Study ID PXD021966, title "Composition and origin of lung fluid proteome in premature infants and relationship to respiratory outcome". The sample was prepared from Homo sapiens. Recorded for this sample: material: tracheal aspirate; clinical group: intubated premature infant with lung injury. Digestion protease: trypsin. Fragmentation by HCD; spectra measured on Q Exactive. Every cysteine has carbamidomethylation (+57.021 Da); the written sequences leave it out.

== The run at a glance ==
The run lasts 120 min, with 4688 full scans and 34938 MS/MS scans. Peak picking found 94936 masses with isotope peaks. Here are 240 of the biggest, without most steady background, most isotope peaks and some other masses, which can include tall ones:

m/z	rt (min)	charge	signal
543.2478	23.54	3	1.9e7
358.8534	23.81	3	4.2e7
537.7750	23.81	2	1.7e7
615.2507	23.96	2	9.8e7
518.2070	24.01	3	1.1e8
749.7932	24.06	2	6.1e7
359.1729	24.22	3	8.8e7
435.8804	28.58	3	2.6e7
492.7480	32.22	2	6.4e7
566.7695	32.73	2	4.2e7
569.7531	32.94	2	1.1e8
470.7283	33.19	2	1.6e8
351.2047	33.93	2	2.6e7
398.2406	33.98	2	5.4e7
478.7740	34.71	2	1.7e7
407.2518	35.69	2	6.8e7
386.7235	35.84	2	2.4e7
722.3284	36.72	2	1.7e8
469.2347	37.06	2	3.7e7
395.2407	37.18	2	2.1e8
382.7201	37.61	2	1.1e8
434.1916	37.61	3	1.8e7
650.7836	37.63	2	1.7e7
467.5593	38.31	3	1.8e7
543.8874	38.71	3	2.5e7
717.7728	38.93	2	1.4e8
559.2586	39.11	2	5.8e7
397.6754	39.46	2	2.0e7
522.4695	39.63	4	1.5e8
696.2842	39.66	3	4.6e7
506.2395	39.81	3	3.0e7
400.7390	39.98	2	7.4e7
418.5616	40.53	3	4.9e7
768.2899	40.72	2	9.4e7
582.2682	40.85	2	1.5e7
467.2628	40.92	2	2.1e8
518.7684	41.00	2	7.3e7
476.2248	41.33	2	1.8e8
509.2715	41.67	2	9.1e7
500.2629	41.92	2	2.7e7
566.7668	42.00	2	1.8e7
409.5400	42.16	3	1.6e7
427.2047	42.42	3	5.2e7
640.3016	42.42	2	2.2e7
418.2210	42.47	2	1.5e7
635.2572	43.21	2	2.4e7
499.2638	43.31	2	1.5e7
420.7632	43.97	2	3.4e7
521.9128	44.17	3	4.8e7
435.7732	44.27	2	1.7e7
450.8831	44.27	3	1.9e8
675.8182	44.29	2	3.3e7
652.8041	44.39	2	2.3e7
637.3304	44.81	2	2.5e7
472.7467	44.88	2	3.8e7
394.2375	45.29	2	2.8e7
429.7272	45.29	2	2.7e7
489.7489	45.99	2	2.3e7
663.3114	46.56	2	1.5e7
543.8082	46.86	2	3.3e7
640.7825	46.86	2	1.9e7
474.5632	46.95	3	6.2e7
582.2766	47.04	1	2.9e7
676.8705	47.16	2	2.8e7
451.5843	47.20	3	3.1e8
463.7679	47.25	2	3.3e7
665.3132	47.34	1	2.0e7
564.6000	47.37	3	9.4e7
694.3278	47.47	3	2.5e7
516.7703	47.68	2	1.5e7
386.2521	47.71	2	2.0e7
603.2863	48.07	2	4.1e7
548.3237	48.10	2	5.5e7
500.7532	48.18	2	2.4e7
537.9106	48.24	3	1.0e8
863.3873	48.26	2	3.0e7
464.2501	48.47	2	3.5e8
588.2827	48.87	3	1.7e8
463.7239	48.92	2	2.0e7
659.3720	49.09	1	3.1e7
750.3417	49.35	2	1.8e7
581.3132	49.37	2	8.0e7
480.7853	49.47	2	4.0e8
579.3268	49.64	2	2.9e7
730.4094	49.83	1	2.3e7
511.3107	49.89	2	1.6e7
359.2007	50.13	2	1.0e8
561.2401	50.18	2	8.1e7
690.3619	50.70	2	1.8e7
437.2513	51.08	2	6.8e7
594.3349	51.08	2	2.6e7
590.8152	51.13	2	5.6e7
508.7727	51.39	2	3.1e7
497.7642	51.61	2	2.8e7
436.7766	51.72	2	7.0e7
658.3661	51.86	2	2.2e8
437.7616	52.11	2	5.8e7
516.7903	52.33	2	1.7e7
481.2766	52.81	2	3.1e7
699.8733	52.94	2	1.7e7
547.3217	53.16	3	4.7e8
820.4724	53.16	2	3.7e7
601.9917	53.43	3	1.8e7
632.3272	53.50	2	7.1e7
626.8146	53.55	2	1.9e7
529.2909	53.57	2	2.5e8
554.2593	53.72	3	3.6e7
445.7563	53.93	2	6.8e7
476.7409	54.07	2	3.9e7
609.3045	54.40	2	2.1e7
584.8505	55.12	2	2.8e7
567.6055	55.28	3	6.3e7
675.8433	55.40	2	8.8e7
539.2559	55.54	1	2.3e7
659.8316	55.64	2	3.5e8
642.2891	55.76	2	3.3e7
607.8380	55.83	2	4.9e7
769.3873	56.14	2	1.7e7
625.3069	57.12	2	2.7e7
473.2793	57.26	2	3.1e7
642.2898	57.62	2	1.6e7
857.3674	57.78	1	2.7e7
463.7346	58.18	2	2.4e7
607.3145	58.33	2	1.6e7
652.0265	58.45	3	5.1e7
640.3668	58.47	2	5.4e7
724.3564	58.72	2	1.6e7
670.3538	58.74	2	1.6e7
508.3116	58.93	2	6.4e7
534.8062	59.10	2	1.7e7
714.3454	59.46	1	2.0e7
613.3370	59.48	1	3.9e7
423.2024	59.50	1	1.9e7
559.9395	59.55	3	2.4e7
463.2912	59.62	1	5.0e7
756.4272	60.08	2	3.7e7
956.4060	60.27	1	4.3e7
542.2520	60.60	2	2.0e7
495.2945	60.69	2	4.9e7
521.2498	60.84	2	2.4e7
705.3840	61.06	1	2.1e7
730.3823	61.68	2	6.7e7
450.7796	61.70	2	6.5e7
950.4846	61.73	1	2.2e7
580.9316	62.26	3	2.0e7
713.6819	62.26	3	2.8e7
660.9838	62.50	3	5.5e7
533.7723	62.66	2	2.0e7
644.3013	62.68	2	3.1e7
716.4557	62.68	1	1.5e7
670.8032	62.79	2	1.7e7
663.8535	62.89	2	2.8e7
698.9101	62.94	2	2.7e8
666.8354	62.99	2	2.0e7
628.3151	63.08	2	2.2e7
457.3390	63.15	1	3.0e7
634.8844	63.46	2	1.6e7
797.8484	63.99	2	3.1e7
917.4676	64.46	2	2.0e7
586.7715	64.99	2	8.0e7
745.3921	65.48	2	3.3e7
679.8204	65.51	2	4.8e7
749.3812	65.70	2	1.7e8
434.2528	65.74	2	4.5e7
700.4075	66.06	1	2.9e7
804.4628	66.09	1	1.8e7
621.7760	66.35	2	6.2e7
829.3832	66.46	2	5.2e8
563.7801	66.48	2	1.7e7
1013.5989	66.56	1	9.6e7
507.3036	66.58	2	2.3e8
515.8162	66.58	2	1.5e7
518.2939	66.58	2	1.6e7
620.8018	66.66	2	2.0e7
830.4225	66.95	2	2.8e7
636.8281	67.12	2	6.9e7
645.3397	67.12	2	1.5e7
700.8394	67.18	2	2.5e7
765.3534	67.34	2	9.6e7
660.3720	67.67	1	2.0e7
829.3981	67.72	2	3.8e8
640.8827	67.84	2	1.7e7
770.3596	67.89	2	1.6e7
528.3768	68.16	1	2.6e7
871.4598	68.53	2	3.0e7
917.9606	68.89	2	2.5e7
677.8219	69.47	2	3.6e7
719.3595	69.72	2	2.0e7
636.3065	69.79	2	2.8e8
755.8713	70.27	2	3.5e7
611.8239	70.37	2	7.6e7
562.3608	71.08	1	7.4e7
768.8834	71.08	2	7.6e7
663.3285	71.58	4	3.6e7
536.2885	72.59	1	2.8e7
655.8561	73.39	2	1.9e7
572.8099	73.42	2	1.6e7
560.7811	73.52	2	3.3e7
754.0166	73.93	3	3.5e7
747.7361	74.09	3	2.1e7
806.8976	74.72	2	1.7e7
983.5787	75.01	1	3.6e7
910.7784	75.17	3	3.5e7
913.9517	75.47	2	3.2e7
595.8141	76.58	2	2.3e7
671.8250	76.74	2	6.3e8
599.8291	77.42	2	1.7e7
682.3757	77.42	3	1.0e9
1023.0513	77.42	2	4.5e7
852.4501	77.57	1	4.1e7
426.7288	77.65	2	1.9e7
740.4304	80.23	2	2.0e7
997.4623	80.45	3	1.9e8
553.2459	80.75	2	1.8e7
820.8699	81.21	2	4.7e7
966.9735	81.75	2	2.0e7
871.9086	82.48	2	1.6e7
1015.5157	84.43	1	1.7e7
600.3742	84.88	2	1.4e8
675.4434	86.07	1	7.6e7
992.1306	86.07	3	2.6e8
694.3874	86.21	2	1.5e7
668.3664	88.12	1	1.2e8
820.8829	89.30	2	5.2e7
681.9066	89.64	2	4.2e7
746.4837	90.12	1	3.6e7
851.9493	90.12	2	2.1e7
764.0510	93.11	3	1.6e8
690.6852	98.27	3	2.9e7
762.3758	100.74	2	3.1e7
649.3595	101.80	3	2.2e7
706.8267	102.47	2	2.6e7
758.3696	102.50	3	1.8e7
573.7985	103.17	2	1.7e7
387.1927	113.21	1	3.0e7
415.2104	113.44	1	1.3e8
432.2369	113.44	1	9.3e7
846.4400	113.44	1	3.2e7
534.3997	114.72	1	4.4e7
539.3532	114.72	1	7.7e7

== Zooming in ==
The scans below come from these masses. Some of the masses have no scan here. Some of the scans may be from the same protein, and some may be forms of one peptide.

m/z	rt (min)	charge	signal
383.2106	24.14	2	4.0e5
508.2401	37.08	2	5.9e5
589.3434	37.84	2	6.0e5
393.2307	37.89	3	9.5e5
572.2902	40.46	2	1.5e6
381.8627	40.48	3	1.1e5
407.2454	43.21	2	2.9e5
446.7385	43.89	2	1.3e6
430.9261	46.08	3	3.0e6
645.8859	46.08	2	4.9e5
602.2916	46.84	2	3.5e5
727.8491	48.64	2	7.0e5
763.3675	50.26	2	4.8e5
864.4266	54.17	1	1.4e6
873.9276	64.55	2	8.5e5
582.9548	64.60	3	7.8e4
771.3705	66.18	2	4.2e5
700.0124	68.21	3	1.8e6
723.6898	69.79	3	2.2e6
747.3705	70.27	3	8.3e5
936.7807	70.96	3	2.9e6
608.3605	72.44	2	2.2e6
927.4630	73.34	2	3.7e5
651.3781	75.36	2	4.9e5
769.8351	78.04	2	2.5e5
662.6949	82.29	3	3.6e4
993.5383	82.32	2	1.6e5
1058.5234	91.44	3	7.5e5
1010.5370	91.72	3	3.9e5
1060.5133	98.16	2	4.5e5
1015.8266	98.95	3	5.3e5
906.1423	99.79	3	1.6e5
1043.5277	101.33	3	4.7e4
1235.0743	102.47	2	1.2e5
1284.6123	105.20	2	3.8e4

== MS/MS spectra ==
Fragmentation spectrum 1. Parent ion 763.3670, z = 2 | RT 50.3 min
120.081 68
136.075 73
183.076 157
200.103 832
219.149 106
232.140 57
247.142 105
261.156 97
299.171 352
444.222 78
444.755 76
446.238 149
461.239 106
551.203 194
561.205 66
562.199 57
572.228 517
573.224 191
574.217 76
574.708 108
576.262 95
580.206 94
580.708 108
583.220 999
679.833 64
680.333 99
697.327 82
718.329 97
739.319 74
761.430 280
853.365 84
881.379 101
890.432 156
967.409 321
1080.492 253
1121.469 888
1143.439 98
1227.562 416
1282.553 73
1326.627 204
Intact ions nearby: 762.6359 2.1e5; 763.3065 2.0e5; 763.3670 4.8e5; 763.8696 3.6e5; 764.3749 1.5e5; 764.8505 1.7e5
Best match: AQVFLNNYDAENK
Probability: 0.99
From: Myeloblastin (PRTN3, P24158)
Peak identities: y2 +NK at 261.156 | y4 +AE at 461.239 | y5 +D at 576.262 | y6 +Y at 739.319 | y7 +N at 853.365 | y8 +N at 967.409 | y9 +L at 1080.492 | y10 +F at 1227.562 | y11 +V at 1326.627 | b2 +AQ at 200.103 | b3 +V at 299.171 | b4 +F at 446.238 | b2-NH3 at 183.076 | int VF-CO at 219.149 | int VF at 247.142 | immonium F at 120.081 | immonium Y at 136.075

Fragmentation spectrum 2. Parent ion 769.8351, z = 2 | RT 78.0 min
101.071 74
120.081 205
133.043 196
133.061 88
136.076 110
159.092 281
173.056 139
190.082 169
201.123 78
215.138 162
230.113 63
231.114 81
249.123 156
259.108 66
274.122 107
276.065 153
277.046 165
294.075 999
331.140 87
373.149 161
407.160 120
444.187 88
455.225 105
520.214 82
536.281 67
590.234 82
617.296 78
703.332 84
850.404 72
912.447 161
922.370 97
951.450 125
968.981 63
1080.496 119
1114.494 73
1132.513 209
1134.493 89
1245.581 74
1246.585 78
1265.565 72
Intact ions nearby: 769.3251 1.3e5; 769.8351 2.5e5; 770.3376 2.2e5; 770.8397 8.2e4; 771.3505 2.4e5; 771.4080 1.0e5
Best match: AGICFGDSGGPLICD
Probability: 0.60
Also possible: something else - 0.40
From: Myeloblastin (PRTN3, P24158), if the peptide is right
Peak identities: y2 +CD at 294.075 | y3 +I at 407.160 | y5 +PL at 617.296 | b10 at 922.370 | b12 +PL at 1132.513 | b13 +I at 1245.581 | y2-H2O at 276.065 | b12-H2O at 1114.494 | a2 at 101.071 | immonium F at 120.081 | immonium C(cam) at 133.043 | b13 isotope at 1246.585

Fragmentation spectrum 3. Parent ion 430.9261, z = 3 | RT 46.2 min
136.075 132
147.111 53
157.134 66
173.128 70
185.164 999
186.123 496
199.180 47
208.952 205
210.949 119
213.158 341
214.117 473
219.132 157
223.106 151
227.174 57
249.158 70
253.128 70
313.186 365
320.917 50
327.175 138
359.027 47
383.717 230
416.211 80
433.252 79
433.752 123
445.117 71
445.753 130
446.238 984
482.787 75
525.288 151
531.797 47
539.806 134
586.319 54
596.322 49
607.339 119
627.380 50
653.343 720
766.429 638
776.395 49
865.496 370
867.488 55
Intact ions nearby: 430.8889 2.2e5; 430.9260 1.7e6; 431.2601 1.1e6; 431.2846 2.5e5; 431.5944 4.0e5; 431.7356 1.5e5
Best match: LVNVVLGAHNVR
Probability: 0.99
From: Myeloblastin (PRTN3, P24158)
Peak identities: y4 at 525.288 | y5 +A at 596.322 | y6 +G at 653.343 | y6++ at 327.175 | y7 +L at 766.429 | y7++ at 383.717 | y8 +V at 865.496 | y8++ at 433.252 | y9++ +V at 482.787 | y10++ +N at 539.806 | b2 +LV at 213.158 | a2 at 185.164 | int VN-CO at 186.123 | int VN at 214.117 | int VNV at 313.186

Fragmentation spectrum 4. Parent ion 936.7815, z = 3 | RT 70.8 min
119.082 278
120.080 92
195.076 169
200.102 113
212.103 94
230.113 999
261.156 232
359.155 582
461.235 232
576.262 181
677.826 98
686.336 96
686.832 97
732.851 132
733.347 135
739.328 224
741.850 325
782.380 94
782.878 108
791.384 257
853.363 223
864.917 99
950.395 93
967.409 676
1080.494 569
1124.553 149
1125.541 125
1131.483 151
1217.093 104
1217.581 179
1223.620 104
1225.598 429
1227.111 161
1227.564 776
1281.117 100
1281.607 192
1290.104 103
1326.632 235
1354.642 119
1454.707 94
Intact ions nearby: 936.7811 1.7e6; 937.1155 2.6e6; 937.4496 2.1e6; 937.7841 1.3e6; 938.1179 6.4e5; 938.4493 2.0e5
Compared with scan 1, this peptide measures about 1282.60 Da heavier. The peaks in common include that scan's y4, y5, y6, y7, y8, y9, y10 and y11.
Best match: TQEPTQQHFSVAQVFLNNYDAENK
Probability: 0.99
From: Myeloblastin (PRTN3, P24158)
Peak identities: y2 +NK at 261.156 | y4 +AE at 461.235 | y5 +D at 576.262 | y6 +Y at 739.328 | y7 +N at 853.363 | y8 +N at 967.409 | y9 +L at 1080.494 | y10 +F at 1227.564 | y11 +V at 1326.632 | y12 +Q at 1454.707 | y21++ at 1225.598 | y22++ +E at 1290.104 | b2 +TQ at 230.113 | b3 +E at 359.155 | b12 at 1354.642 | b12++ at 677.826 | b13++ +Q at 741.850 | b14++ +V at 791.384 | b15++ +F at 864.917 | y8-NH3 at 950.395 | y21-NH3++ at 1217.093 | y22-H2O++ at 1281.117 | y22-NH3++ at 1281.607 | b2-H2O at 212.103 | b13-H2O++ at 732.851 | b13-NH3++ at 733.347 | b14-H2O++ at 782.380 | b14-NH3++ at 782.878 | int AQ at 200.102 | immonium F at 120.080

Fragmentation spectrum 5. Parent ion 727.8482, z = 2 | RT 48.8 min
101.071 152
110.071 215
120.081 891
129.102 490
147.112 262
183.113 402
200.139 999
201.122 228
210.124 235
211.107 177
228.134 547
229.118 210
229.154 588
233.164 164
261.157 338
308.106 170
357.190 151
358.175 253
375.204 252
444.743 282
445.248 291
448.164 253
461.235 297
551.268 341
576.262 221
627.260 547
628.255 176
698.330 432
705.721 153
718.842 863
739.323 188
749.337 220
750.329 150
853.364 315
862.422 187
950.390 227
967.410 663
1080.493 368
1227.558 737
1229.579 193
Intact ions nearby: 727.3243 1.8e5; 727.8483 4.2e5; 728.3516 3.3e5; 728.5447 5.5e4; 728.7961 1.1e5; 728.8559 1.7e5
Compared with scan 1, this peptide measures about 71.04 Da lighter. The peaks in common include scan 1's y2, y4, y5, y6, y7, y8, y9 and y10. Moved by the same mass: that scan's b3 to 228.134 (b2 here), b4 to 375.204 (b3 here).
Best match: QVFLNNYDAENK
Probability: 0.99
From: Myeloblastin (PRTN3, P24158)
Peak identities: y1 +K at 147.112 | y2 +N at 261.157 | y4 +AE at 461.235 | y5 +D at 576.262 | y6 +Y at 739.323 | y7 +N at 853.364 | y8 +N at 967.410 | y9 +L at 1080.493 | y10 +F at 1227.558 | b2 +QV at 228.134 | b3 +F at 375.204 | y1-H2O at 129.102 | y8-NH3 at 950.390 | b2-H2O at 210.124 | b2-NH3 at 211.107 | b3-H2O at 357.190 | b3-NH3 at 358.175 | a1 at 101.071 | a2 at 200.139 | parent-H2O++ at 718.842 | immonium F at 120.081

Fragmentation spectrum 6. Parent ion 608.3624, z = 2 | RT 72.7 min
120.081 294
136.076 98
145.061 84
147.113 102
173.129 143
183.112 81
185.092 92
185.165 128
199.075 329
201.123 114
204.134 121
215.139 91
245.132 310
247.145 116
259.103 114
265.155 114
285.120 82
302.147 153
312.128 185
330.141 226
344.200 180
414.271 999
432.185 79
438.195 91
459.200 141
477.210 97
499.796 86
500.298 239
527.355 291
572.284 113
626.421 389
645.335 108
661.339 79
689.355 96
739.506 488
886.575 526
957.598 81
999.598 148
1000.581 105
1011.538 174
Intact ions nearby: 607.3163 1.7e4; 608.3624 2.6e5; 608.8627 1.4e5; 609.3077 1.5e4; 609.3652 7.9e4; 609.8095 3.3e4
Best match: SGGGAFLVLPLGK
Probability: 0.99
From: Coronin-1A (CORO1A, P31146)
Peak identities: y1 +K at 147.113 | y2 +G at 204.134 | y4 +PL at 414.271 | y5 +L at 527.355 | y6 +V at 626.421 | y7 +L at 739.506 | y8 +F at 886.575 | b2 +SG at 145.061 | b4 +GG at 259.103 | b5 +A at 330.141 | b6 +F at 477.210 | b8 +LV at 689.355 | b5-H2O at 312.128 | b6-H2O at 459.200 | b7-H2O at 572.284 | a5 at 302.147 | immonium F at 120.081

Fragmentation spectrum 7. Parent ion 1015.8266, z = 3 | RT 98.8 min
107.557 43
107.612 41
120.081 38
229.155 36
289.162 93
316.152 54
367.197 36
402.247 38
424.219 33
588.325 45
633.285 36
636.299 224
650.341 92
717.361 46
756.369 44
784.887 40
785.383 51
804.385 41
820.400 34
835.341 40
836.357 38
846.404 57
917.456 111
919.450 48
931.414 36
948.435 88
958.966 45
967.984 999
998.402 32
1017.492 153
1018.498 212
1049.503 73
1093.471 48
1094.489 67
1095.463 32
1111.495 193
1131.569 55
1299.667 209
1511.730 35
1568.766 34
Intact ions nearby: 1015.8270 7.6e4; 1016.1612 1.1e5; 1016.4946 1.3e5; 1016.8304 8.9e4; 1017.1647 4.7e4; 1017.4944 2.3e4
Best match: SDLFQEDLYPPTAGPDPALTAEEWLGGR
Probability: 0.99
From: Coronin-1A (CORO1A, P31146)
Peak identities: y3 +GGR at 289.162 | y4 +L at 402.247 | y5 +W at 588.325 | y6 +E at 717.361 | y7 +E at 846.404 | y8 +A at 917.456 | y9 +T at 1018.498 | y10 +L at 1131.569 | y12 +PA at 1299.667 | y12++ at 650.341 | y14 +PD at 1511.730 | y14++ at 756.369 | y15 +G at 1568.766 | y15++ at 784.887 | y16++ +A at 820.400 | y18++ +PT at 919.450 | y19++ +P at 967.984 | y20++ +Y at 1049.503 | b3 +SDL at 316.152 | b7 at 835.341 | b8 +L at 948.435 | b9 +Y at 1111.495 | y19-H2O++ at 958.966 | b8-NH3 at 931.414 | b9-H2O at 1093.471 | b9-NH3 at 1094.489 | int PPTA at 367.197 | int PPTAG at 424.219 | immonium F at 120.081 | y15++ isotope at 785.383

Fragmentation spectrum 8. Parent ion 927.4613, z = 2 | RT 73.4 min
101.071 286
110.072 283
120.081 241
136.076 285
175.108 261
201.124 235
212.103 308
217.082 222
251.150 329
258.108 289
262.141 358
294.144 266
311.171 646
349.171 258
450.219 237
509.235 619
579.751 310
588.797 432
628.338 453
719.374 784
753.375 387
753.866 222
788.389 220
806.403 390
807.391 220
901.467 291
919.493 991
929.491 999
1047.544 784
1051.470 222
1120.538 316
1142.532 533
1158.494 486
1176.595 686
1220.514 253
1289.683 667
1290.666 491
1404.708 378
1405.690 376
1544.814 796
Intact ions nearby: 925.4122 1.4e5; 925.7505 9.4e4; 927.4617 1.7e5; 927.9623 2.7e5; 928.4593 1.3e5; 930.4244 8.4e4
Best match: HLEEPLSLQELDTSSGV
Probability: 0.99
From: Coronin-1A (CORO1A, P31146)
Peak identities: y2 +GV at 175.108 | y3 +S at 262.141 | y4 +S at 349.171 | y5 +T at 450.219 | b2 +HL at 251.150 | b4 +EE at 509.235 | b6 +PL at 719.374 | b7 +S at 806.403 | b8 +L at 919.493 | b9 +Q at 1047.544 | b10 +E at 1176.595 | b10++ at 588.797 | b11 +L at 1289.683 | b12 +D at 1404.708 | b13++ +T at 753.375 | b7-H2O at 788.389 | b8-H2O at 901.467 | int LS at 201.124 | int DT at 217.082 | int QE at 258.108 | immonium Q at 101.071 | immonium H at 110.072

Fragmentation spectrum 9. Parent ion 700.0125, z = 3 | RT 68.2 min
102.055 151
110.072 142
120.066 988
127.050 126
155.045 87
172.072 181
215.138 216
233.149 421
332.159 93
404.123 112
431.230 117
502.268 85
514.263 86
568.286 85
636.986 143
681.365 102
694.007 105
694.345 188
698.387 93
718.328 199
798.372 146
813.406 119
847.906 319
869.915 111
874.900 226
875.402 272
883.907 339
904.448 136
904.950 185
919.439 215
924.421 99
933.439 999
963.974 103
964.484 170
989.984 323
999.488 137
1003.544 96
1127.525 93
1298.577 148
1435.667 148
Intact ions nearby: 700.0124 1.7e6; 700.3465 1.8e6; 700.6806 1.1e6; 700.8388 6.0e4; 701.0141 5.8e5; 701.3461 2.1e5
Best match: GNPGSHFCGGTLIHPSFVLT
Probability: 0.90
From: Myeloblastin (PRTN3, P24158)
Peak identities: y1 +T at 120.066 | y2 +L at 233.149 | y18++ at 963.974 | b2 +GN at 172.072 | b13 at 1298.577 | b14 +H at 1435.667 | b14++ at 718.328 | b17++ +PSF at 883.907 | b18++ +V at 933.439 | b19++ +L at 989.984 | y1-H2O at 102.055 | y2-H2O at 215.138 | b2-NH3 at 155.045 | b17-H2O++ at 874.900 | b17-NH3++ at 875.402 | parent-H2O+++ at 694.007 | parent-NH3+++ at 694.345 | int PSF at 332.159 | int PSFV at 431.230 | immonium H at 110.072 | y18++ isotope at 964.484

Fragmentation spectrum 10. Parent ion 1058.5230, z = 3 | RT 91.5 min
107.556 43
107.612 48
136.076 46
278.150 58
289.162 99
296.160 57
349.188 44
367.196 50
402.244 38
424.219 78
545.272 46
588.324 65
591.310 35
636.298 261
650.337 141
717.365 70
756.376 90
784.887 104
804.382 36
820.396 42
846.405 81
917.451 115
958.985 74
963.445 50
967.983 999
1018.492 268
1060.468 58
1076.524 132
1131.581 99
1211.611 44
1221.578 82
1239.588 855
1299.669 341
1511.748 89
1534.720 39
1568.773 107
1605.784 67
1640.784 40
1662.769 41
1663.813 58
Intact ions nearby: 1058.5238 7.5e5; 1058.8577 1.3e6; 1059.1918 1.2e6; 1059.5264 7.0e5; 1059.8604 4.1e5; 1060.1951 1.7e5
Against scan 7, the neutral mass is about 128.09 Da heavier. Recurring here: that scan's y12, y12++, y14, y14++, y15, y15++, y16++ and y19++. Moved by the same mass: that scan's b7 to 963.445 (b8 here), b8 to 1076.524 (b9 here), b9 to 1239.588 (b10 here).
Best match: KSDLFQEDLYPPTAGPDPALTAEEWLGGR
Probability: 0.99
From: Coronin-1A (CORO1A, P31146)
Peak identities: y3 +GGR at 289.162 | y4 +L at 402.244 | y5 +W at 588.324 | y6 +E at 717.365 | y7 +E at 846.405 | y8 +A at 917.451 | y9 +T at 1018.492 | y10 +L at 1131.581 | y12 +PA at 1299.669 | y12++ at 650.337 | y14 +PD at 1511.748 | y14++ at 756.376 | y15 +G at 1568.773 | y15++ at 784.887 | y16++ +A at 820.396 | y19++ +PPT at 967.983 | b5 at 591.310 | b5++ at 296.160 | b8 +QED at 963.445 | b9 +L at 1076.524 | b10 +Y at 1239.588 | b13 +PPT at 1534.720 | b14 +A at 1605.784 | y19-H2O++ at 958.985 | b10-H2O at 1221.578 | int PPTA at 367.196 | int PPTAG at 424.219 | immonium Y at 136.076

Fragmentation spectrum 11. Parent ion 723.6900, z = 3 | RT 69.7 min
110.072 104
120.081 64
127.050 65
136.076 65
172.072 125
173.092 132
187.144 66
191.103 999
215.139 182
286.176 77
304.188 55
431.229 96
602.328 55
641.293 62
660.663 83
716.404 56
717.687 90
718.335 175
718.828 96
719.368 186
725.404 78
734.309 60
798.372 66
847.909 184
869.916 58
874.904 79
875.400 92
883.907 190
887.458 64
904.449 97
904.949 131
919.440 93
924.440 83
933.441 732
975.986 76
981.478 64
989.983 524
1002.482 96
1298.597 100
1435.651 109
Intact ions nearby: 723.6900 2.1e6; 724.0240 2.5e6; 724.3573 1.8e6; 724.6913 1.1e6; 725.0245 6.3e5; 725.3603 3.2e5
Compared with scan 9, this peptide measures about 71.03 Da heavier. Shared peaks include scan 9's b2, b13, b14, b14++, b17++, b18++ and b19++. Moved by the same mass: that scan's y1 to 191.103 (y2 here), y2 to 304.188 (y3 here).
Best match: GNPGSHFCGGTLIHPSFVLTA
Probability: 0.90
From: Myeloblastin (PRTN3, P24158)
Peak identities: y2 +TA at 191.103 | y3 +L at 304.188 | b2 +GN at 172.072 | b13 at 1298.597 | b14 +H at 1435.651 | b14++ at 718.335 | b17++ +PSF at 883.907 | b18++ +V at 933.441 | b19++ +L at 989.983 | y2-H2O at 173.092 | y3-H2O at 286.176 | y7-H2O at 716.404 | b13-NH3++ at 641.293 | b17-H2O++ at 874.904 | b17-NH3++ at 875.400 | b18-H2O++ at 924.440 | b19-NH3++ at 981.478 | parent-H2O+++ at 717.687 | int TL-CO at 187.144 | int TL at 215.139 | int PSFV at 431.229 | immonium H at 110.072 | immonium F at 120.081

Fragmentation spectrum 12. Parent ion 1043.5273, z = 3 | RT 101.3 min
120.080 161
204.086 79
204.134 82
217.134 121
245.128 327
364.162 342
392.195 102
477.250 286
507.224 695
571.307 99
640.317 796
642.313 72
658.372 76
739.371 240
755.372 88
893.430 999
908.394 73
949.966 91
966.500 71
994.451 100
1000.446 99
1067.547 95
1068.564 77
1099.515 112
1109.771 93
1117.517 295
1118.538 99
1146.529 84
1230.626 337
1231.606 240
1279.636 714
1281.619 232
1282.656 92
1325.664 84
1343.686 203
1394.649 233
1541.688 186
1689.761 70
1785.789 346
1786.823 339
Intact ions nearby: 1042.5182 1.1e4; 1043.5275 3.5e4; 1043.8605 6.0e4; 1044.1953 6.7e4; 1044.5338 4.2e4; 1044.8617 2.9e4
Best match: SLQELDTSSGVLLPFFDPDTNIVYLCGK
Probability: 0.90
From: Coronin-1A (CORO1A, P31146)
Peak identities: y2 +GK at 204.134 | y3 +C at 364.162 | y4 +L at 477.250 | y5 +Y at 640.317 | y6 +V at 739.371 | y8 +NI at 966.500 | y9 +T at 1067.547 | y11 +PD at 1279.636 | y12 +D at 1394.649 | y15++ +PFF at 893.430 | y16++ +L at 949.966 | b5 at 571.307 | b11 at 1117.517 | b12 +L at 1230.626 | b13 +L at 1343.686 | b10-H2O at 1000.446 | b11-H2O at 1099.515 | b13-H2O at 1325.664 | int PF-CO at 217.134 | int PF at 245.128 | int PFF at 392.195 | int PFFD at 507.224 | immonium F at 120.080

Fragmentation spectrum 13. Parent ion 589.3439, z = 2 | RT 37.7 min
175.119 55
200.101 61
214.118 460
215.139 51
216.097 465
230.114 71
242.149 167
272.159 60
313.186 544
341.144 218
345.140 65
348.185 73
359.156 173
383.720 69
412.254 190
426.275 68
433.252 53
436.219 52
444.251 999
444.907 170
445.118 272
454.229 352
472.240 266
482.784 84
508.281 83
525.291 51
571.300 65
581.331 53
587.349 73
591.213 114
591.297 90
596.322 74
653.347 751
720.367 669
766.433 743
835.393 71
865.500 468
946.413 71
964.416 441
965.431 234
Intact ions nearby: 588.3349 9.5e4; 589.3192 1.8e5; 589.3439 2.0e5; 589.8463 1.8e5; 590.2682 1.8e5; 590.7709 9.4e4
Against scan 3, this peptide measures about 113.08 Da lighter. Shared peaks include scan 3's y4, y5, y6, y7, y7++, y8, y8++ and y9++.
Best match: VNVVLGAHNVR
Probability: 0.99
From: Myeloblastin (PRTN3, P24158)
Peak identities: y1 +R at 175.119 | y4 +HNV at 525.291 | y5 +A at 596.322 | y6 +G at 653.347 | y7 +L at 766.433 | y7++ at 383.720 | y8 +V at 865.500 | y8++ at 433.252 | y9++ +V at 482.784 | b2 +VN at 214.118 | b3 +V at 313.186 | b4 +V at 412.254 | int LGA at 242.149

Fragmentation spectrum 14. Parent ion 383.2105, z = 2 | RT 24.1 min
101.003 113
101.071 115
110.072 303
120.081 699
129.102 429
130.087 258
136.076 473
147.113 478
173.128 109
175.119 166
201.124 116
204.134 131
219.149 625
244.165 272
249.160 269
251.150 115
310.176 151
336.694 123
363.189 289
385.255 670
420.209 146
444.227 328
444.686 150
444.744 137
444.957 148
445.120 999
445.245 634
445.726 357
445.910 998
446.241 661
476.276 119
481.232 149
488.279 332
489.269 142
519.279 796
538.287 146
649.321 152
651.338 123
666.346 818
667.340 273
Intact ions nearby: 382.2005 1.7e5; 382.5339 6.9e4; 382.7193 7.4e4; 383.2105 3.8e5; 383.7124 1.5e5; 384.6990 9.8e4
Best match: VFVSEGK
Probability: 0.99
From: Coronin-1A (CORO1A, P31146)
Peak identities: y1 +K at 147.113 | y2 +G at 204.134 | y4 +SE at 420.209 | y5 +V at 519.279 | y6 +F at 666.346 | y1-H2O at 129.102 | y1-NH3 at 130.087 | y6-NH3 at 649.321 | a2 at 219.149 | immonium F at 120.081

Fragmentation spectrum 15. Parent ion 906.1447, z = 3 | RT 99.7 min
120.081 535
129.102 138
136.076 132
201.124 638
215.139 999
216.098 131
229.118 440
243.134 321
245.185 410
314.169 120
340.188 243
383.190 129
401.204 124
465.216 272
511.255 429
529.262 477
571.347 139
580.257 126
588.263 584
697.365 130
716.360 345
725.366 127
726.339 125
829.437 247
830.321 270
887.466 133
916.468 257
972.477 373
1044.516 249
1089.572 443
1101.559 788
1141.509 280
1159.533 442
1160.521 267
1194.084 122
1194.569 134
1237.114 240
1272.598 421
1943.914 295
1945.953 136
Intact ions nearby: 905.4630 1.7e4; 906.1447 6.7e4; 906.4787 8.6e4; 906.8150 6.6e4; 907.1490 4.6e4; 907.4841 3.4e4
Best match: ELASQPDVDGFLVGGASLKPEFVDII
Probability: 0.90
From: Triosephosphate isomerase (TPI1, P60174)
Peak identities: y2 +II at 245.185 | b2 +EL at 243.134 | b3 +A at 314.169 | b4 +S at 401.204 | b5 +Q at 529.262 | b11 at 1159.533 | b12 +L at 1272.598 | b4-H2O at 383.190 | b5-H2O at 511.255 | b11-H2O at 1141.509 | a2 at 215.139 | int GAS at 216.098 | int PEFVD at 588.263 | immonium F at 120.081

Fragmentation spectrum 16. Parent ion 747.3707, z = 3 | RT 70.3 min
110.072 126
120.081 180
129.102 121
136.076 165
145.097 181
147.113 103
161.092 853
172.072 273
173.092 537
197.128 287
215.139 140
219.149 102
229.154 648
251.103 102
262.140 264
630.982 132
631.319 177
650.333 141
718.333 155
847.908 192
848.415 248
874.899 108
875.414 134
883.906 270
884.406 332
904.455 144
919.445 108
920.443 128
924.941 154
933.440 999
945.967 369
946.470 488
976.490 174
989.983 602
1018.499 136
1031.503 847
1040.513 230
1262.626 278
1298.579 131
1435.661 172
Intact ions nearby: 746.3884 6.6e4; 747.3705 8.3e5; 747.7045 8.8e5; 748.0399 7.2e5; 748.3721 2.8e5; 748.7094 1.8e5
Compared with scan 11, the neutral mass is about 71.04 Da heavier. Shared peaks include that scan's b2, b14, b14++, b17++, b18++ and b19++. Moved by the same mass: scan 11's y2 to 262.140 (y3 here).
Best match: GNPGSHFCGGTLIHPSFVLTAA
Probability: 0.90
From: Myeloblastin (PRTN3, P24158)
Peak identities: y2 +AA at 161.092 | y3 +T at 262.140 | b2 +GN at 172.072 | b14 at 1435.661 | b14++ at 718.333 | b17++ +PSF at 883.906 | b18++ +V at 933.440 | b19++ +L at 989.983 | b20++ +T at 1040.513 | b17-H2O++ at 874.899 | b20-H2O++ at 1031.503 | int TA-CO at 145.097 | int TA at 173.092 | int TL-H2O at 197.128 | int TL at 215.139 | immonium H at 110.072 | immonium F at 120.081 | b17++ isotope at 884.406

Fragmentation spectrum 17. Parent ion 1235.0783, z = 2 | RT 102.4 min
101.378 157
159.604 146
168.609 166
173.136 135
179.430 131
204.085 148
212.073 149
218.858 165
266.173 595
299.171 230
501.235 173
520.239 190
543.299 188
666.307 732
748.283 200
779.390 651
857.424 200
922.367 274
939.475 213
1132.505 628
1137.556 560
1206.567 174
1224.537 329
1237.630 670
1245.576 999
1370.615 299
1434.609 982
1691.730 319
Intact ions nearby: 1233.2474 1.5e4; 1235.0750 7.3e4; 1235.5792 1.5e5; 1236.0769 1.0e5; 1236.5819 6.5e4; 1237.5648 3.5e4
Best match: AGICFGDSGGPLICDGIIQGIDSF
Probability: 0.60
Also possible: something else - 0.40
From: Myeloblastin (PRTN3, P24158), if the peptide is right
Peak identities: y6 at 666.307 | y7 +I at 779.390 | y11 at 1224.537 | b10 at 922.367 | b12 +PL at 1132.505 | b13 +I at 1245.576 | y5-H2O at 520.239 | int IQG at 299.171

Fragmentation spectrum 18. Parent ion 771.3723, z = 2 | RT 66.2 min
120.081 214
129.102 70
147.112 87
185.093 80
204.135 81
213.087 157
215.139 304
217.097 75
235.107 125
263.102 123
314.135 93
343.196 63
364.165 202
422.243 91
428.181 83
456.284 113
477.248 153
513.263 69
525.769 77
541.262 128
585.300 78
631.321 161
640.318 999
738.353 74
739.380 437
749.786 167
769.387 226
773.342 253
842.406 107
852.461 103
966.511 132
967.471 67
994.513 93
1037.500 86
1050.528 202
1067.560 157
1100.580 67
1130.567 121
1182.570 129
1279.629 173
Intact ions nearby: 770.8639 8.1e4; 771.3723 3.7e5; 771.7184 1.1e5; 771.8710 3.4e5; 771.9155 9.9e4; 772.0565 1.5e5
Against scan 12, this peptide measures about 1586.83 Da lighter. Shared peaks include scan 12's y2, y3, y4, y5, y6, y8, y9 and y11.
Best match: FDPDTNIVYLCGK
Probability: 0.99
From: Coronin-1A (CORO1A, P31146)
Peak identities: y1 +K at 147.112 | y2 +G at 204.135 | y3 +C at 364.165 | y4 +L at 477.248 | y5 +Y at 640.318 | y6 +V at 739.380 | y7 +I at 852.461 | y8 +N at 966.511 | y9 +T at 1067.560 | y10 +D at 1182.570 | y11 +P at 1279.629 | b2 +FD at 263.102 | y1-H2O at 129.102 | y9-NH3 at 1050.528 | y9-NH3++ at 525.769 | y11-H2O++ at 631.321 | a2 at 235.107 | int DP-CO at 185.093 | int DP at 213.087 | int PDT at 314.135 | int PDTNI at 541.262 | immonium F at 120.081

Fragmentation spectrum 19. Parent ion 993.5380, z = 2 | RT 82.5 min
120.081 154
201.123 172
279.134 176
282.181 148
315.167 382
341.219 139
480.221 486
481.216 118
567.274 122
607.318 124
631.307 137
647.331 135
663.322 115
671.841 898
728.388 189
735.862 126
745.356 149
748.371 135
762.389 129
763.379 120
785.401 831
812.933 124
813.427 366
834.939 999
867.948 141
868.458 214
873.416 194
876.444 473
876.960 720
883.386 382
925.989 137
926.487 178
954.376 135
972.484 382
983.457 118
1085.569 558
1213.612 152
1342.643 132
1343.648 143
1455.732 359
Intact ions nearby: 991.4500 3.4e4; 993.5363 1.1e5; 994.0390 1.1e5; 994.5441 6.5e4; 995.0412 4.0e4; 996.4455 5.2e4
Best match: VGAHDPPAQVLQELNVTVV
Probability: 0.99
From: Myeloblastin (PRTN3, P24158)
Peak identities: b5 at 480.221 | b8 +PPA at 745.356 | b9 +Q at 873.416 | b10 +V at 972.484 | b11 +L at 1085.569 | b12 +Q at 1213.612 | b12++ at 607.318 | b13++ +E at 671.841 | b14 +L at 1455.732 | b14++ at 728.388 | b15++ +N at 785.401 | b16++ +V at 834.939 | b13-NH3++ at 663.322 | b17-H2O++ at 876.444 | b17-NH3++ at 876.960 | b18-H2O++ at 925.989 | b18-NH3++ at 926.487 | int VT at 201.123 | int NVT at 315.167 | int QVL at 341.219

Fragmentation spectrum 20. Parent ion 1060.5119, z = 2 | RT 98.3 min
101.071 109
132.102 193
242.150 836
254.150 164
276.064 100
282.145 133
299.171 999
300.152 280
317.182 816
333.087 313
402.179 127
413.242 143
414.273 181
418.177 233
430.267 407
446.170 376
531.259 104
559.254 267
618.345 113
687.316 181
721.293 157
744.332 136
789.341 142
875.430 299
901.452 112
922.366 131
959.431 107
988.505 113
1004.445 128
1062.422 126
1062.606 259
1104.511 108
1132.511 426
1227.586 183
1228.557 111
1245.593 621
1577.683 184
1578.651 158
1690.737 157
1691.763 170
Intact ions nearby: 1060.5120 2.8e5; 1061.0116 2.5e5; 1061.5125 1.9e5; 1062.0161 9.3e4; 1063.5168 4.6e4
Best match: AGICFGDSGGPLICDGIIQGI
Probability: 0.99
From: Myeloblastin (PRTN3, P24158)
Peak identities: y1 +I at 132.102 | y3 +QG at 317.182 | y4 +I at 430.267 | y8 at 875.430 | y9 +I at 988.505 | b3 +AGI at 242.150 | b4 +C at 402.179 | b7 +FGD at 721.293 | b10 +SGG at 922.366 | b12 +PL at 1132.511 | b13 +I at 1245.593 | b16 +CDG at 1577.683 | b17 +I at 1690.737 | y3-H2O at 299.171 | y3-NH3 at 300.152 | y4-NH3 at 413.242 | b13-H2O at 1227.586 | a2 at 101.071 | a12 at 1104.511 | int CD at 276.064 | int CDG at 333.087 | int ICDG at 446.170

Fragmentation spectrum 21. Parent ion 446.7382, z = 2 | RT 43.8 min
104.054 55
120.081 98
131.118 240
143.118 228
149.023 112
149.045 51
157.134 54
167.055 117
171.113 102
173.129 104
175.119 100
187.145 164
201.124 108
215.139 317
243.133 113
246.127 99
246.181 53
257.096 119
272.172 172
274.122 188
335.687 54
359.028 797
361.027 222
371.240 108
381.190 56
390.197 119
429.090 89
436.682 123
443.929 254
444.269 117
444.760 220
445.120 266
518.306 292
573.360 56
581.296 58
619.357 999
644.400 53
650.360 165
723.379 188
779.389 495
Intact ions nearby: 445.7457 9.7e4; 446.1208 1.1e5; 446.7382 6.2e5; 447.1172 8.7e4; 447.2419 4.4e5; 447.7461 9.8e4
Best match: ICTFVPR
Probability: 0.99
From: Myeloblastin (PRTN3, P24158)
Peak identities: y1 +R at 175.119 | y2 +P at 272.172 | y3 +V at 371.240 | y4 +F at 518.306 | y5 +T at 619.357 | y6 +C at 779.389 | y6++ at 390.197 | b2 +IC at 274.122 | y6-H2O++ at 381.190 | a2 at 246.127 | immonium F at 120.081

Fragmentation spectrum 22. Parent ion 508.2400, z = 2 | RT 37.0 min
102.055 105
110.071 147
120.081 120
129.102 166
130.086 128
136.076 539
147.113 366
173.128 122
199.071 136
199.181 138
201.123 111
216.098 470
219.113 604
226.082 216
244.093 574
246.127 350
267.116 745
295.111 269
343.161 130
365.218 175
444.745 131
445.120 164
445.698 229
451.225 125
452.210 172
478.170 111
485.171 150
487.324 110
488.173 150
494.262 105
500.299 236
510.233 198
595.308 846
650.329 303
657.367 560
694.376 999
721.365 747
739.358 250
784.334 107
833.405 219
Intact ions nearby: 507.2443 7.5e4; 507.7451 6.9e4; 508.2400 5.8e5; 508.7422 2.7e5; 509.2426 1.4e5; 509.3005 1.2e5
Best match: YMASLQM(+15.99)R
Probability: 0.35
Also possible: something else - 0.65
From: Myeloblastin (PRTN3, P24158), if the peptide is right
Peak identities: y5 at 650.329 | y6 +A at 721.365 | b2 +YM at 295.111 | y6-CH4SO at 657.367 | a2 at 267.116 | immonium Y at 136.076

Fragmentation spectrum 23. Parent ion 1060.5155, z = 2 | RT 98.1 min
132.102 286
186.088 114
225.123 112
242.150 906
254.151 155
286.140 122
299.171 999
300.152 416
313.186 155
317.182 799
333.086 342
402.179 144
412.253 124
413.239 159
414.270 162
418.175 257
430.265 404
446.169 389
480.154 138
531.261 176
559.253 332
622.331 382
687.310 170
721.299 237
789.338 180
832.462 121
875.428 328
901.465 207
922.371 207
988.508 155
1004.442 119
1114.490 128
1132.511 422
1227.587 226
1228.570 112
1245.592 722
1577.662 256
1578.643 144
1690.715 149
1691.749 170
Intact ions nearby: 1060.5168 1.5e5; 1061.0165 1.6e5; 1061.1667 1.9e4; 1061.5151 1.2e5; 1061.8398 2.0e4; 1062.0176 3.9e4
The same precursor as scan 20 and at about the same time. Shared peaks include that scan's b12, b13, b16, y1, y3, y4, y8 and y9.
Best match: AGICFGDSGGPLICDGIIQGI
Probability: 0.99
From: Myeloblastin (PRTN3, P24158)
Peak identities: y1 +I at 132.102 | y3 +QG at 317.182 | y4 +I at 430.265 | y8 at 875.428 | y9 +I at 988.508 | b3 +AGI at 242.150 | b4 +C at 402.179 | b7 +FGD at 721.299 | b10 +SGG at 922.371 | b12 +PL at 1132.511 | b13 +I at 1245.592 | b16 +CDG at 1577.662 | y3-H2O at 299.171 | y3-NH3 at 300.152 | y4-H2O at 412.253 | y4-NH3 at 413.239 | b12-H2O at 1114.490 | b13-H2O at 1227.587 | int QG at 186.088 | int DGI at 286.140 | int CDG at 333.086 | int ICDG at 446.169 | int CFGD at 480.154

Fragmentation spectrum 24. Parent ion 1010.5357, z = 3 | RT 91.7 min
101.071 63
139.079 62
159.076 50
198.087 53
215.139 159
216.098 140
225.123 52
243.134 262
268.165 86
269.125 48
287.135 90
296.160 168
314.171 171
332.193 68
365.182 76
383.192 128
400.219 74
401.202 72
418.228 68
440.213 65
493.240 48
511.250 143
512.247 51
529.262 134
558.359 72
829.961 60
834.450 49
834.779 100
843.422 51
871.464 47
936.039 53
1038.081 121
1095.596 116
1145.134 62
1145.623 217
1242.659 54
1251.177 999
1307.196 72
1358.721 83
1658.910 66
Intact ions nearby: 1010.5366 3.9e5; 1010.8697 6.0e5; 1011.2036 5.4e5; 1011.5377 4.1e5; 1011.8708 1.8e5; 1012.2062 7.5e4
Relative to scan 15, the neutral mass is about 313.17 Da heavier. Recurring here: that scan's b2, b3, b4 and b5. Shifted by that mass: scan 15's y2 to 558.359 (y5 here).
Best match: ELASQPDVDGFLVGGASLKPEFVDIINAK
Probability: 0.90
From: Triosephosphate isomerase (TPI1, P60174)
Peak identities: y3 +NAK at 332.193 | y5 +II at 558.359 | y10 at 1145.623 | y16 at 1658.910 | y16++ at 829.961 | y18++ +LV at 936.039 | y20++ +GF at 1038.081 | y21++ +D at 1095.596 | y22++ +V at 1145.134 | y24++ +PD at 1251.177 | y26++ +SQ at 1358.721 | b2 +EL at 243.134 | b3 +A at 314.171 | b4 +S at 401.202 | b5 +Q at 529.262 | y24-NH3++ at 1242.659 | b2-H2O at 225.123 | b3-H2O at 296.160 | b4-H2O at 383.192 | b5-H2O at 511.250 | a2 at 215.139 | int AS at 159.076 | int SQ-H2O at 198.087 | int SQ at 216.098 | int ASQ-H2O at 269.125 | int ASQ at 287.135 | int LASQ at 400.219 | int QPDV at 440.213 | immonium Q at 101.071

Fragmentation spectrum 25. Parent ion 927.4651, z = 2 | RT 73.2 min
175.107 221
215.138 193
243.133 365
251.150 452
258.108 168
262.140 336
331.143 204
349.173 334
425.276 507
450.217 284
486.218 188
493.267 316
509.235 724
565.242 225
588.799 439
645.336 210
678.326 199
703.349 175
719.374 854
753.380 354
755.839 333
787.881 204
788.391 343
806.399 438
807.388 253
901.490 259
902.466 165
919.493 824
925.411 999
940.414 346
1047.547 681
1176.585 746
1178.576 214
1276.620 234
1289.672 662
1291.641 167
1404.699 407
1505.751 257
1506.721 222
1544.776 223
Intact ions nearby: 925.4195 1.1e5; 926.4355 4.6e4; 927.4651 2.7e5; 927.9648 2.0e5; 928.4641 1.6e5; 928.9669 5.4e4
Same precursor as scan 8 and at about the same time. Shared peaks include that scan's b10++, b11, b12, b13++, y2, y3, y4 and y5.
Best match: HLEEPLSLQELDTSSGV
Probability: 0.99
From: Coronin-1A (CORO1A, P31146)
Peak identities: y2 +GV at 175.107 | y3 +S at 262.140 | y4 +S at 349.173 | y5 +T at 450.217 | y6 +D at 565.242 | y7 +L at 678.326 | y8 +E at 807.388 | b2 +HL at 251.150 | b4 +EE at 509.235 | b6 +PL at 719.374 | b7 +S at 806.399 | b8 +L at 919.493 | b9 +Q at 1047.547 | b10 +E at 1176.585 | b10++ at 588.799 | b11 +L at 1289.672 | b11++ at 645.336 | b12 +D at 1404.699 | b13 +T at 1505.751 | b13++ at 753.380 | b7-H2O at 788.391 | b8-H2O at 901.490 | b14-H2O++ at 787.881 | int LE-CO at 215.138 | int LE at 243.133 | int QE at 258.108 | int QELD at 486.218

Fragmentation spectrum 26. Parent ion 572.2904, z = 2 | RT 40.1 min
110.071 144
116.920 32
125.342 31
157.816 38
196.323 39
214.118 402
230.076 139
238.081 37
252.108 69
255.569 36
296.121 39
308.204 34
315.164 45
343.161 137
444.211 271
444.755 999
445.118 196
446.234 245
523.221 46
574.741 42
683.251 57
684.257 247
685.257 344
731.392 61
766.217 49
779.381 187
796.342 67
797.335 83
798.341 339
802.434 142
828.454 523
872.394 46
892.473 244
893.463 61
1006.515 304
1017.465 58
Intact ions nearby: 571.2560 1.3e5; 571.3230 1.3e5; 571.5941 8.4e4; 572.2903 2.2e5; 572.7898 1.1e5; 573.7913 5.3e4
Best match: HNICTFVPR
Probability: 0.98
From: Myeloblastin (PRTN3, P24158)
Peak identities: y6 at 779.381 | y7 +I at 892.473 | y8 +N at 1006.515 | b2 +HN at 252.108 | b7 at 872.394 | immonium H at 110.071

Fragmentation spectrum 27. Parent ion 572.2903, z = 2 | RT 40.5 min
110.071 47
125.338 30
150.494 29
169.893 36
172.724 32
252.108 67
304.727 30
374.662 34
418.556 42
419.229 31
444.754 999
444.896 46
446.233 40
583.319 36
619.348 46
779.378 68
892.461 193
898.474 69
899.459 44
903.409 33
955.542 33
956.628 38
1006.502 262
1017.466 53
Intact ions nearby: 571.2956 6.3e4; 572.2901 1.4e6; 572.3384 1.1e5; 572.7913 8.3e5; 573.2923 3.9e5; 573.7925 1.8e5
Same precursor as scan 26 and at about the same time. Shared peaks include scan 26's b2, y6, y7 and y8.
Best match: HNICTFVPR
Probability: 0.99
From: Myeloblastin (PRTN3, P24158)
Peak identities: y5 at 619.348 | y6 +C at 779.378 | y7 +I at 892.461 | y8 +N at 1006.502 | b2 +HN at 252.108 | immonium H at 110.071

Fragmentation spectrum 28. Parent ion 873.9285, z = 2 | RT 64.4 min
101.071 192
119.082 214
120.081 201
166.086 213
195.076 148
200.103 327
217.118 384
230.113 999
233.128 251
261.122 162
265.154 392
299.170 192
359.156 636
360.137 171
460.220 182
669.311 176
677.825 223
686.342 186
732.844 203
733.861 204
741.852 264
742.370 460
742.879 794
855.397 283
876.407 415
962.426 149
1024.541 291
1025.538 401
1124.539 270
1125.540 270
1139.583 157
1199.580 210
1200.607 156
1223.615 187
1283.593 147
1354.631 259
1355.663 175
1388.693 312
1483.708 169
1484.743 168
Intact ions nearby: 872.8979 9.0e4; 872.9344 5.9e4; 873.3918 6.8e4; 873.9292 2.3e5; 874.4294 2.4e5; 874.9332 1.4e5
Compared with scan 4, the neutral mass is about 1061.48 Da lighter. Recurring here: that scan's b2, b3, b12, b12++ and b13++. Moved by the same mass: that scan's y10 to 166.086 (y1 here), y11 to 265.154 (y2 here).
Best match: TQEPTQQHFSVAQVF
Probability: 0.85
Also possible: something else - 0.15
From: Myeloblastin (PRTN3, P24158)
Peak identities: y1 +F at 166.086 | y2 +V at 265.154 | y12 at 1388.693 | b2 +TQ at 230.113 | b3 +E at 359.156 | b11 at 1283.593 | b12 +A at 1354.631 | b12++ at 677.825 | b13++ +Q at 741.852 | y12-NH3++ at 686.342 | b12-NH3++ at 669.311 | b13-H2O++ at 732.844 | int VAQ at 299.170 | immonium Q at 101.071 | immonium F at 120.081

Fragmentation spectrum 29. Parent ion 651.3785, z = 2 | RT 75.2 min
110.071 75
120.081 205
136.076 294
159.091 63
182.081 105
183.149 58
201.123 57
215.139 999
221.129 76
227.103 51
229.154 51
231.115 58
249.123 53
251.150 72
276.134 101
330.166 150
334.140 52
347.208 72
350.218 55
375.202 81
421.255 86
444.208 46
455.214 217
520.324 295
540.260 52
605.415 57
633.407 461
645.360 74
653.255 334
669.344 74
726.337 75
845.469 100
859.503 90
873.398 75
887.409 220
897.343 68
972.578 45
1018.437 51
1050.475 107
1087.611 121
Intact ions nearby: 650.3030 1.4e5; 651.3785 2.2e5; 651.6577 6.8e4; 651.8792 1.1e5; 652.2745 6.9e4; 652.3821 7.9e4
Best match: HIVAVLPEIDPV
Probability: 0.99
From: N-acetyl-D-glucosamine kinase (NAGK, Q9UJ70)
Peak identities: y2 +PV at 215.139 | y3 +D at 330.166 | y6 +PEI at 669.344 | b2 +HI at 251.150 | b3 +V at 350.218 | b4 +A at 421.255 | b5 +V at 520.324 | b6 +L at 633.407 | b8 +PE at 859.503 | b9 +I at 972.578 | b10 +D at 1087.611 | a6 at 605.415 | int PE at 227.103 | int PEID at 455.214 | immonium H at 110.071

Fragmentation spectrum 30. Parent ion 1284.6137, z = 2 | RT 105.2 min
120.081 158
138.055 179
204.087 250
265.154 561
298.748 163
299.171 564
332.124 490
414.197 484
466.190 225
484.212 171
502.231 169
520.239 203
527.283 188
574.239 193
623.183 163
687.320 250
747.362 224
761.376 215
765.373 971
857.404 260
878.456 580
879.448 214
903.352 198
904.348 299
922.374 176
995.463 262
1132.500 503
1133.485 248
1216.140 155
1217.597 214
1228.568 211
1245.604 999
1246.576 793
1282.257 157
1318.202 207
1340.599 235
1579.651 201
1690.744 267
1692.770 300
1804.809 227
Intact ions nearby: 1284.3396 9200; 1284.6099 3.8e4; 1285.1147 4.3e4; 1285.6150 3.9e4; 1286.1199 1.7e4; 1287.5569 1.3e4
Relative to scan 23, the neutral mass is about 448.20 Da heavier. Recurring here: scan 23's b10 and b12. Shifted by that mass: scan 23's y3 to 765.373 (y7 here), y4 to 878.456 (y8 here).
Best match: AGICFGDSGGPLICDGIIQGIDSFV
Probability: 0.90
From: Myeloblastin (PRTN3, P24158)
Peak identities: y2 +FV at 265.154 | y7 at 765.373 | y8 +I at 878.456 | b10 at 922.374 | b12 +PL at 1132.500 | b17 at 1690.744 | y7-H2O at 747.362 | b10-H2O at 904.348 | int IQG at 299.171 | int QGID at 414.197 | int LICD at 502.231 | immonium F at 120.081

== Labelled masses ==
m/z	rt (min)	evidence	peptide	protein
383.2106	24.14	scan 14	VFVSEGK	CORO1A
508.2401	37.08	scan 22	YMASLQM(+15.99)R (only a guess)	PRTN3, if the peptide is right
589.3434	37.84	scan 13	VNVVLGAHNVR	PRTN3
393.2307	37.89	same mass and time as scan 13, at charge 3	VNVVLGAHNVR	PRTN3
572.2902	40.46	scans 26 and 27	HNICTFVPR	PRTN3
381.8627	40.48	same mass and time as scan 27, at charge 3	HNICTFVPR	PRTN3
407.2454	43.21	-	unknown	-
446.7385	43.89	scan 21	ICTFVPR	PRTN3
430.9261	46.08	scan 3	LVNVVLGAHNVR	PRTN3
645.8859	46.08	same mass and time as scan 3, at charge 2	LVNVVLGAHNVR	PRTN3
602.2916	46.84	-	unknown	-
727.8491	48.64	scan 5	QVFLNNYDAENK	PRTN3
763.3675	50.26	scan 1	AQVFLNNYDAENK	PRTN3
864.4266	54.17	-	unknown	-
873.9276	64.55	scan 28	TQEPTQQHFSVAQVF	PRTN3
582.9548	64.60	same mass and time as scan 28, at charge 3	TQEPTQQHFSVAQVF	PRTN3
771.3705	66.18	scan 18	FDPDTNIVYLCGK	CORO1A
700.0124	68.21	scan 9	GNPGSHFCGGTLIHPSFVLT	PRTN3
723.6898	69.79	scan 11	GNPGSHFCGGTLIHPSFVLTA	PRTN3
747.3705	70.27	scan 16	GNPGSHFCGGTLIHPSFVLTAA	PRTN3
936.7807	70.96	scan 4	TQEPTQQHFSVAQVFLNNYDAENK	PRTN3
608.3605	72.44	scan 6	SGGGAFLVLPLGK	CORO1A
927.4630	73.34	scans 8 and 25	HLEEPLSLQELDTSSGV	CORO1A
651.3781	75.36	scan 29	HIVAVLPEIDPV	NAGK
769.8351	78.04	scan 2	AGICFGDSGGPLICD (uncertain)	PRTN3, if the peptide is right
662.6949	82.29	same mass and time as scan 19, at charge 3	VGAHDPPAQVLQELNVTVV	PRTN3
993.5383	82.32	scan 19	VGAHDPPAQVLQELNVTVV	PRTN3
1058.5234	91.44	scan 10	KSDLFQEDLYPPTAGPDPALTAEEWLGGR	CORO1A
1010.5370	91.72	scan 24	ELASQPDVDGFLVGGASLKPEFVDIINAK	TPI1
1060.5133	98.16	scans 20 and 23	AGICFGDSGGPLICDGIIQGI	PRTN3
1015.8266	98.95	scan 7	SDLFQEDLYPPTAGPDPALTAEEWLGGR	CORO1A
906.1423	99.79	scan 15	ELASQPDVDGFLVGGASLKPEFVDII	TPI1
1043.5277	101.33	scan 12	SLQELDTSSGVLLPFFDPDTNIVYLCGK	CORO1A
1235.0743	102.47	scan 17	AGICFGDSGGPLICDGIIQGIDSF (uncertain)	PRTN3, if the peptide is right
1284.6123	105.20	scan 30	AGICFGDSGGPLICDGIIQGIDSFV	PRTN3

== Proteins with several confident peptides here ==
- Scans 1, 3, 4, 5, 9, 11, 13, 16, 19, 20, 21, 23, 26, 27, 28 and 30: 14 peptides of Myeloblastin (PRTN3, P24158). These scans cover residues 49-70, 80-115, 160-178, 185-193 and 196-220 of its 256 residues. Scans 2, 17 and 22 may belong here too.
- Scans 6, 7, 8, 10, 12, 14, 18 and 25: 7 peptides of Coronin-1A (CORO1A, P31146). These scans cover residues 54-66, 227-233, 254-287 and 355-383 of its 461 residues.
- Scans 15 and 24: 2 peptides of Triosephosphate isomerase (TPI1, P60174). These scans cover residues 220-248 of its 249 residues.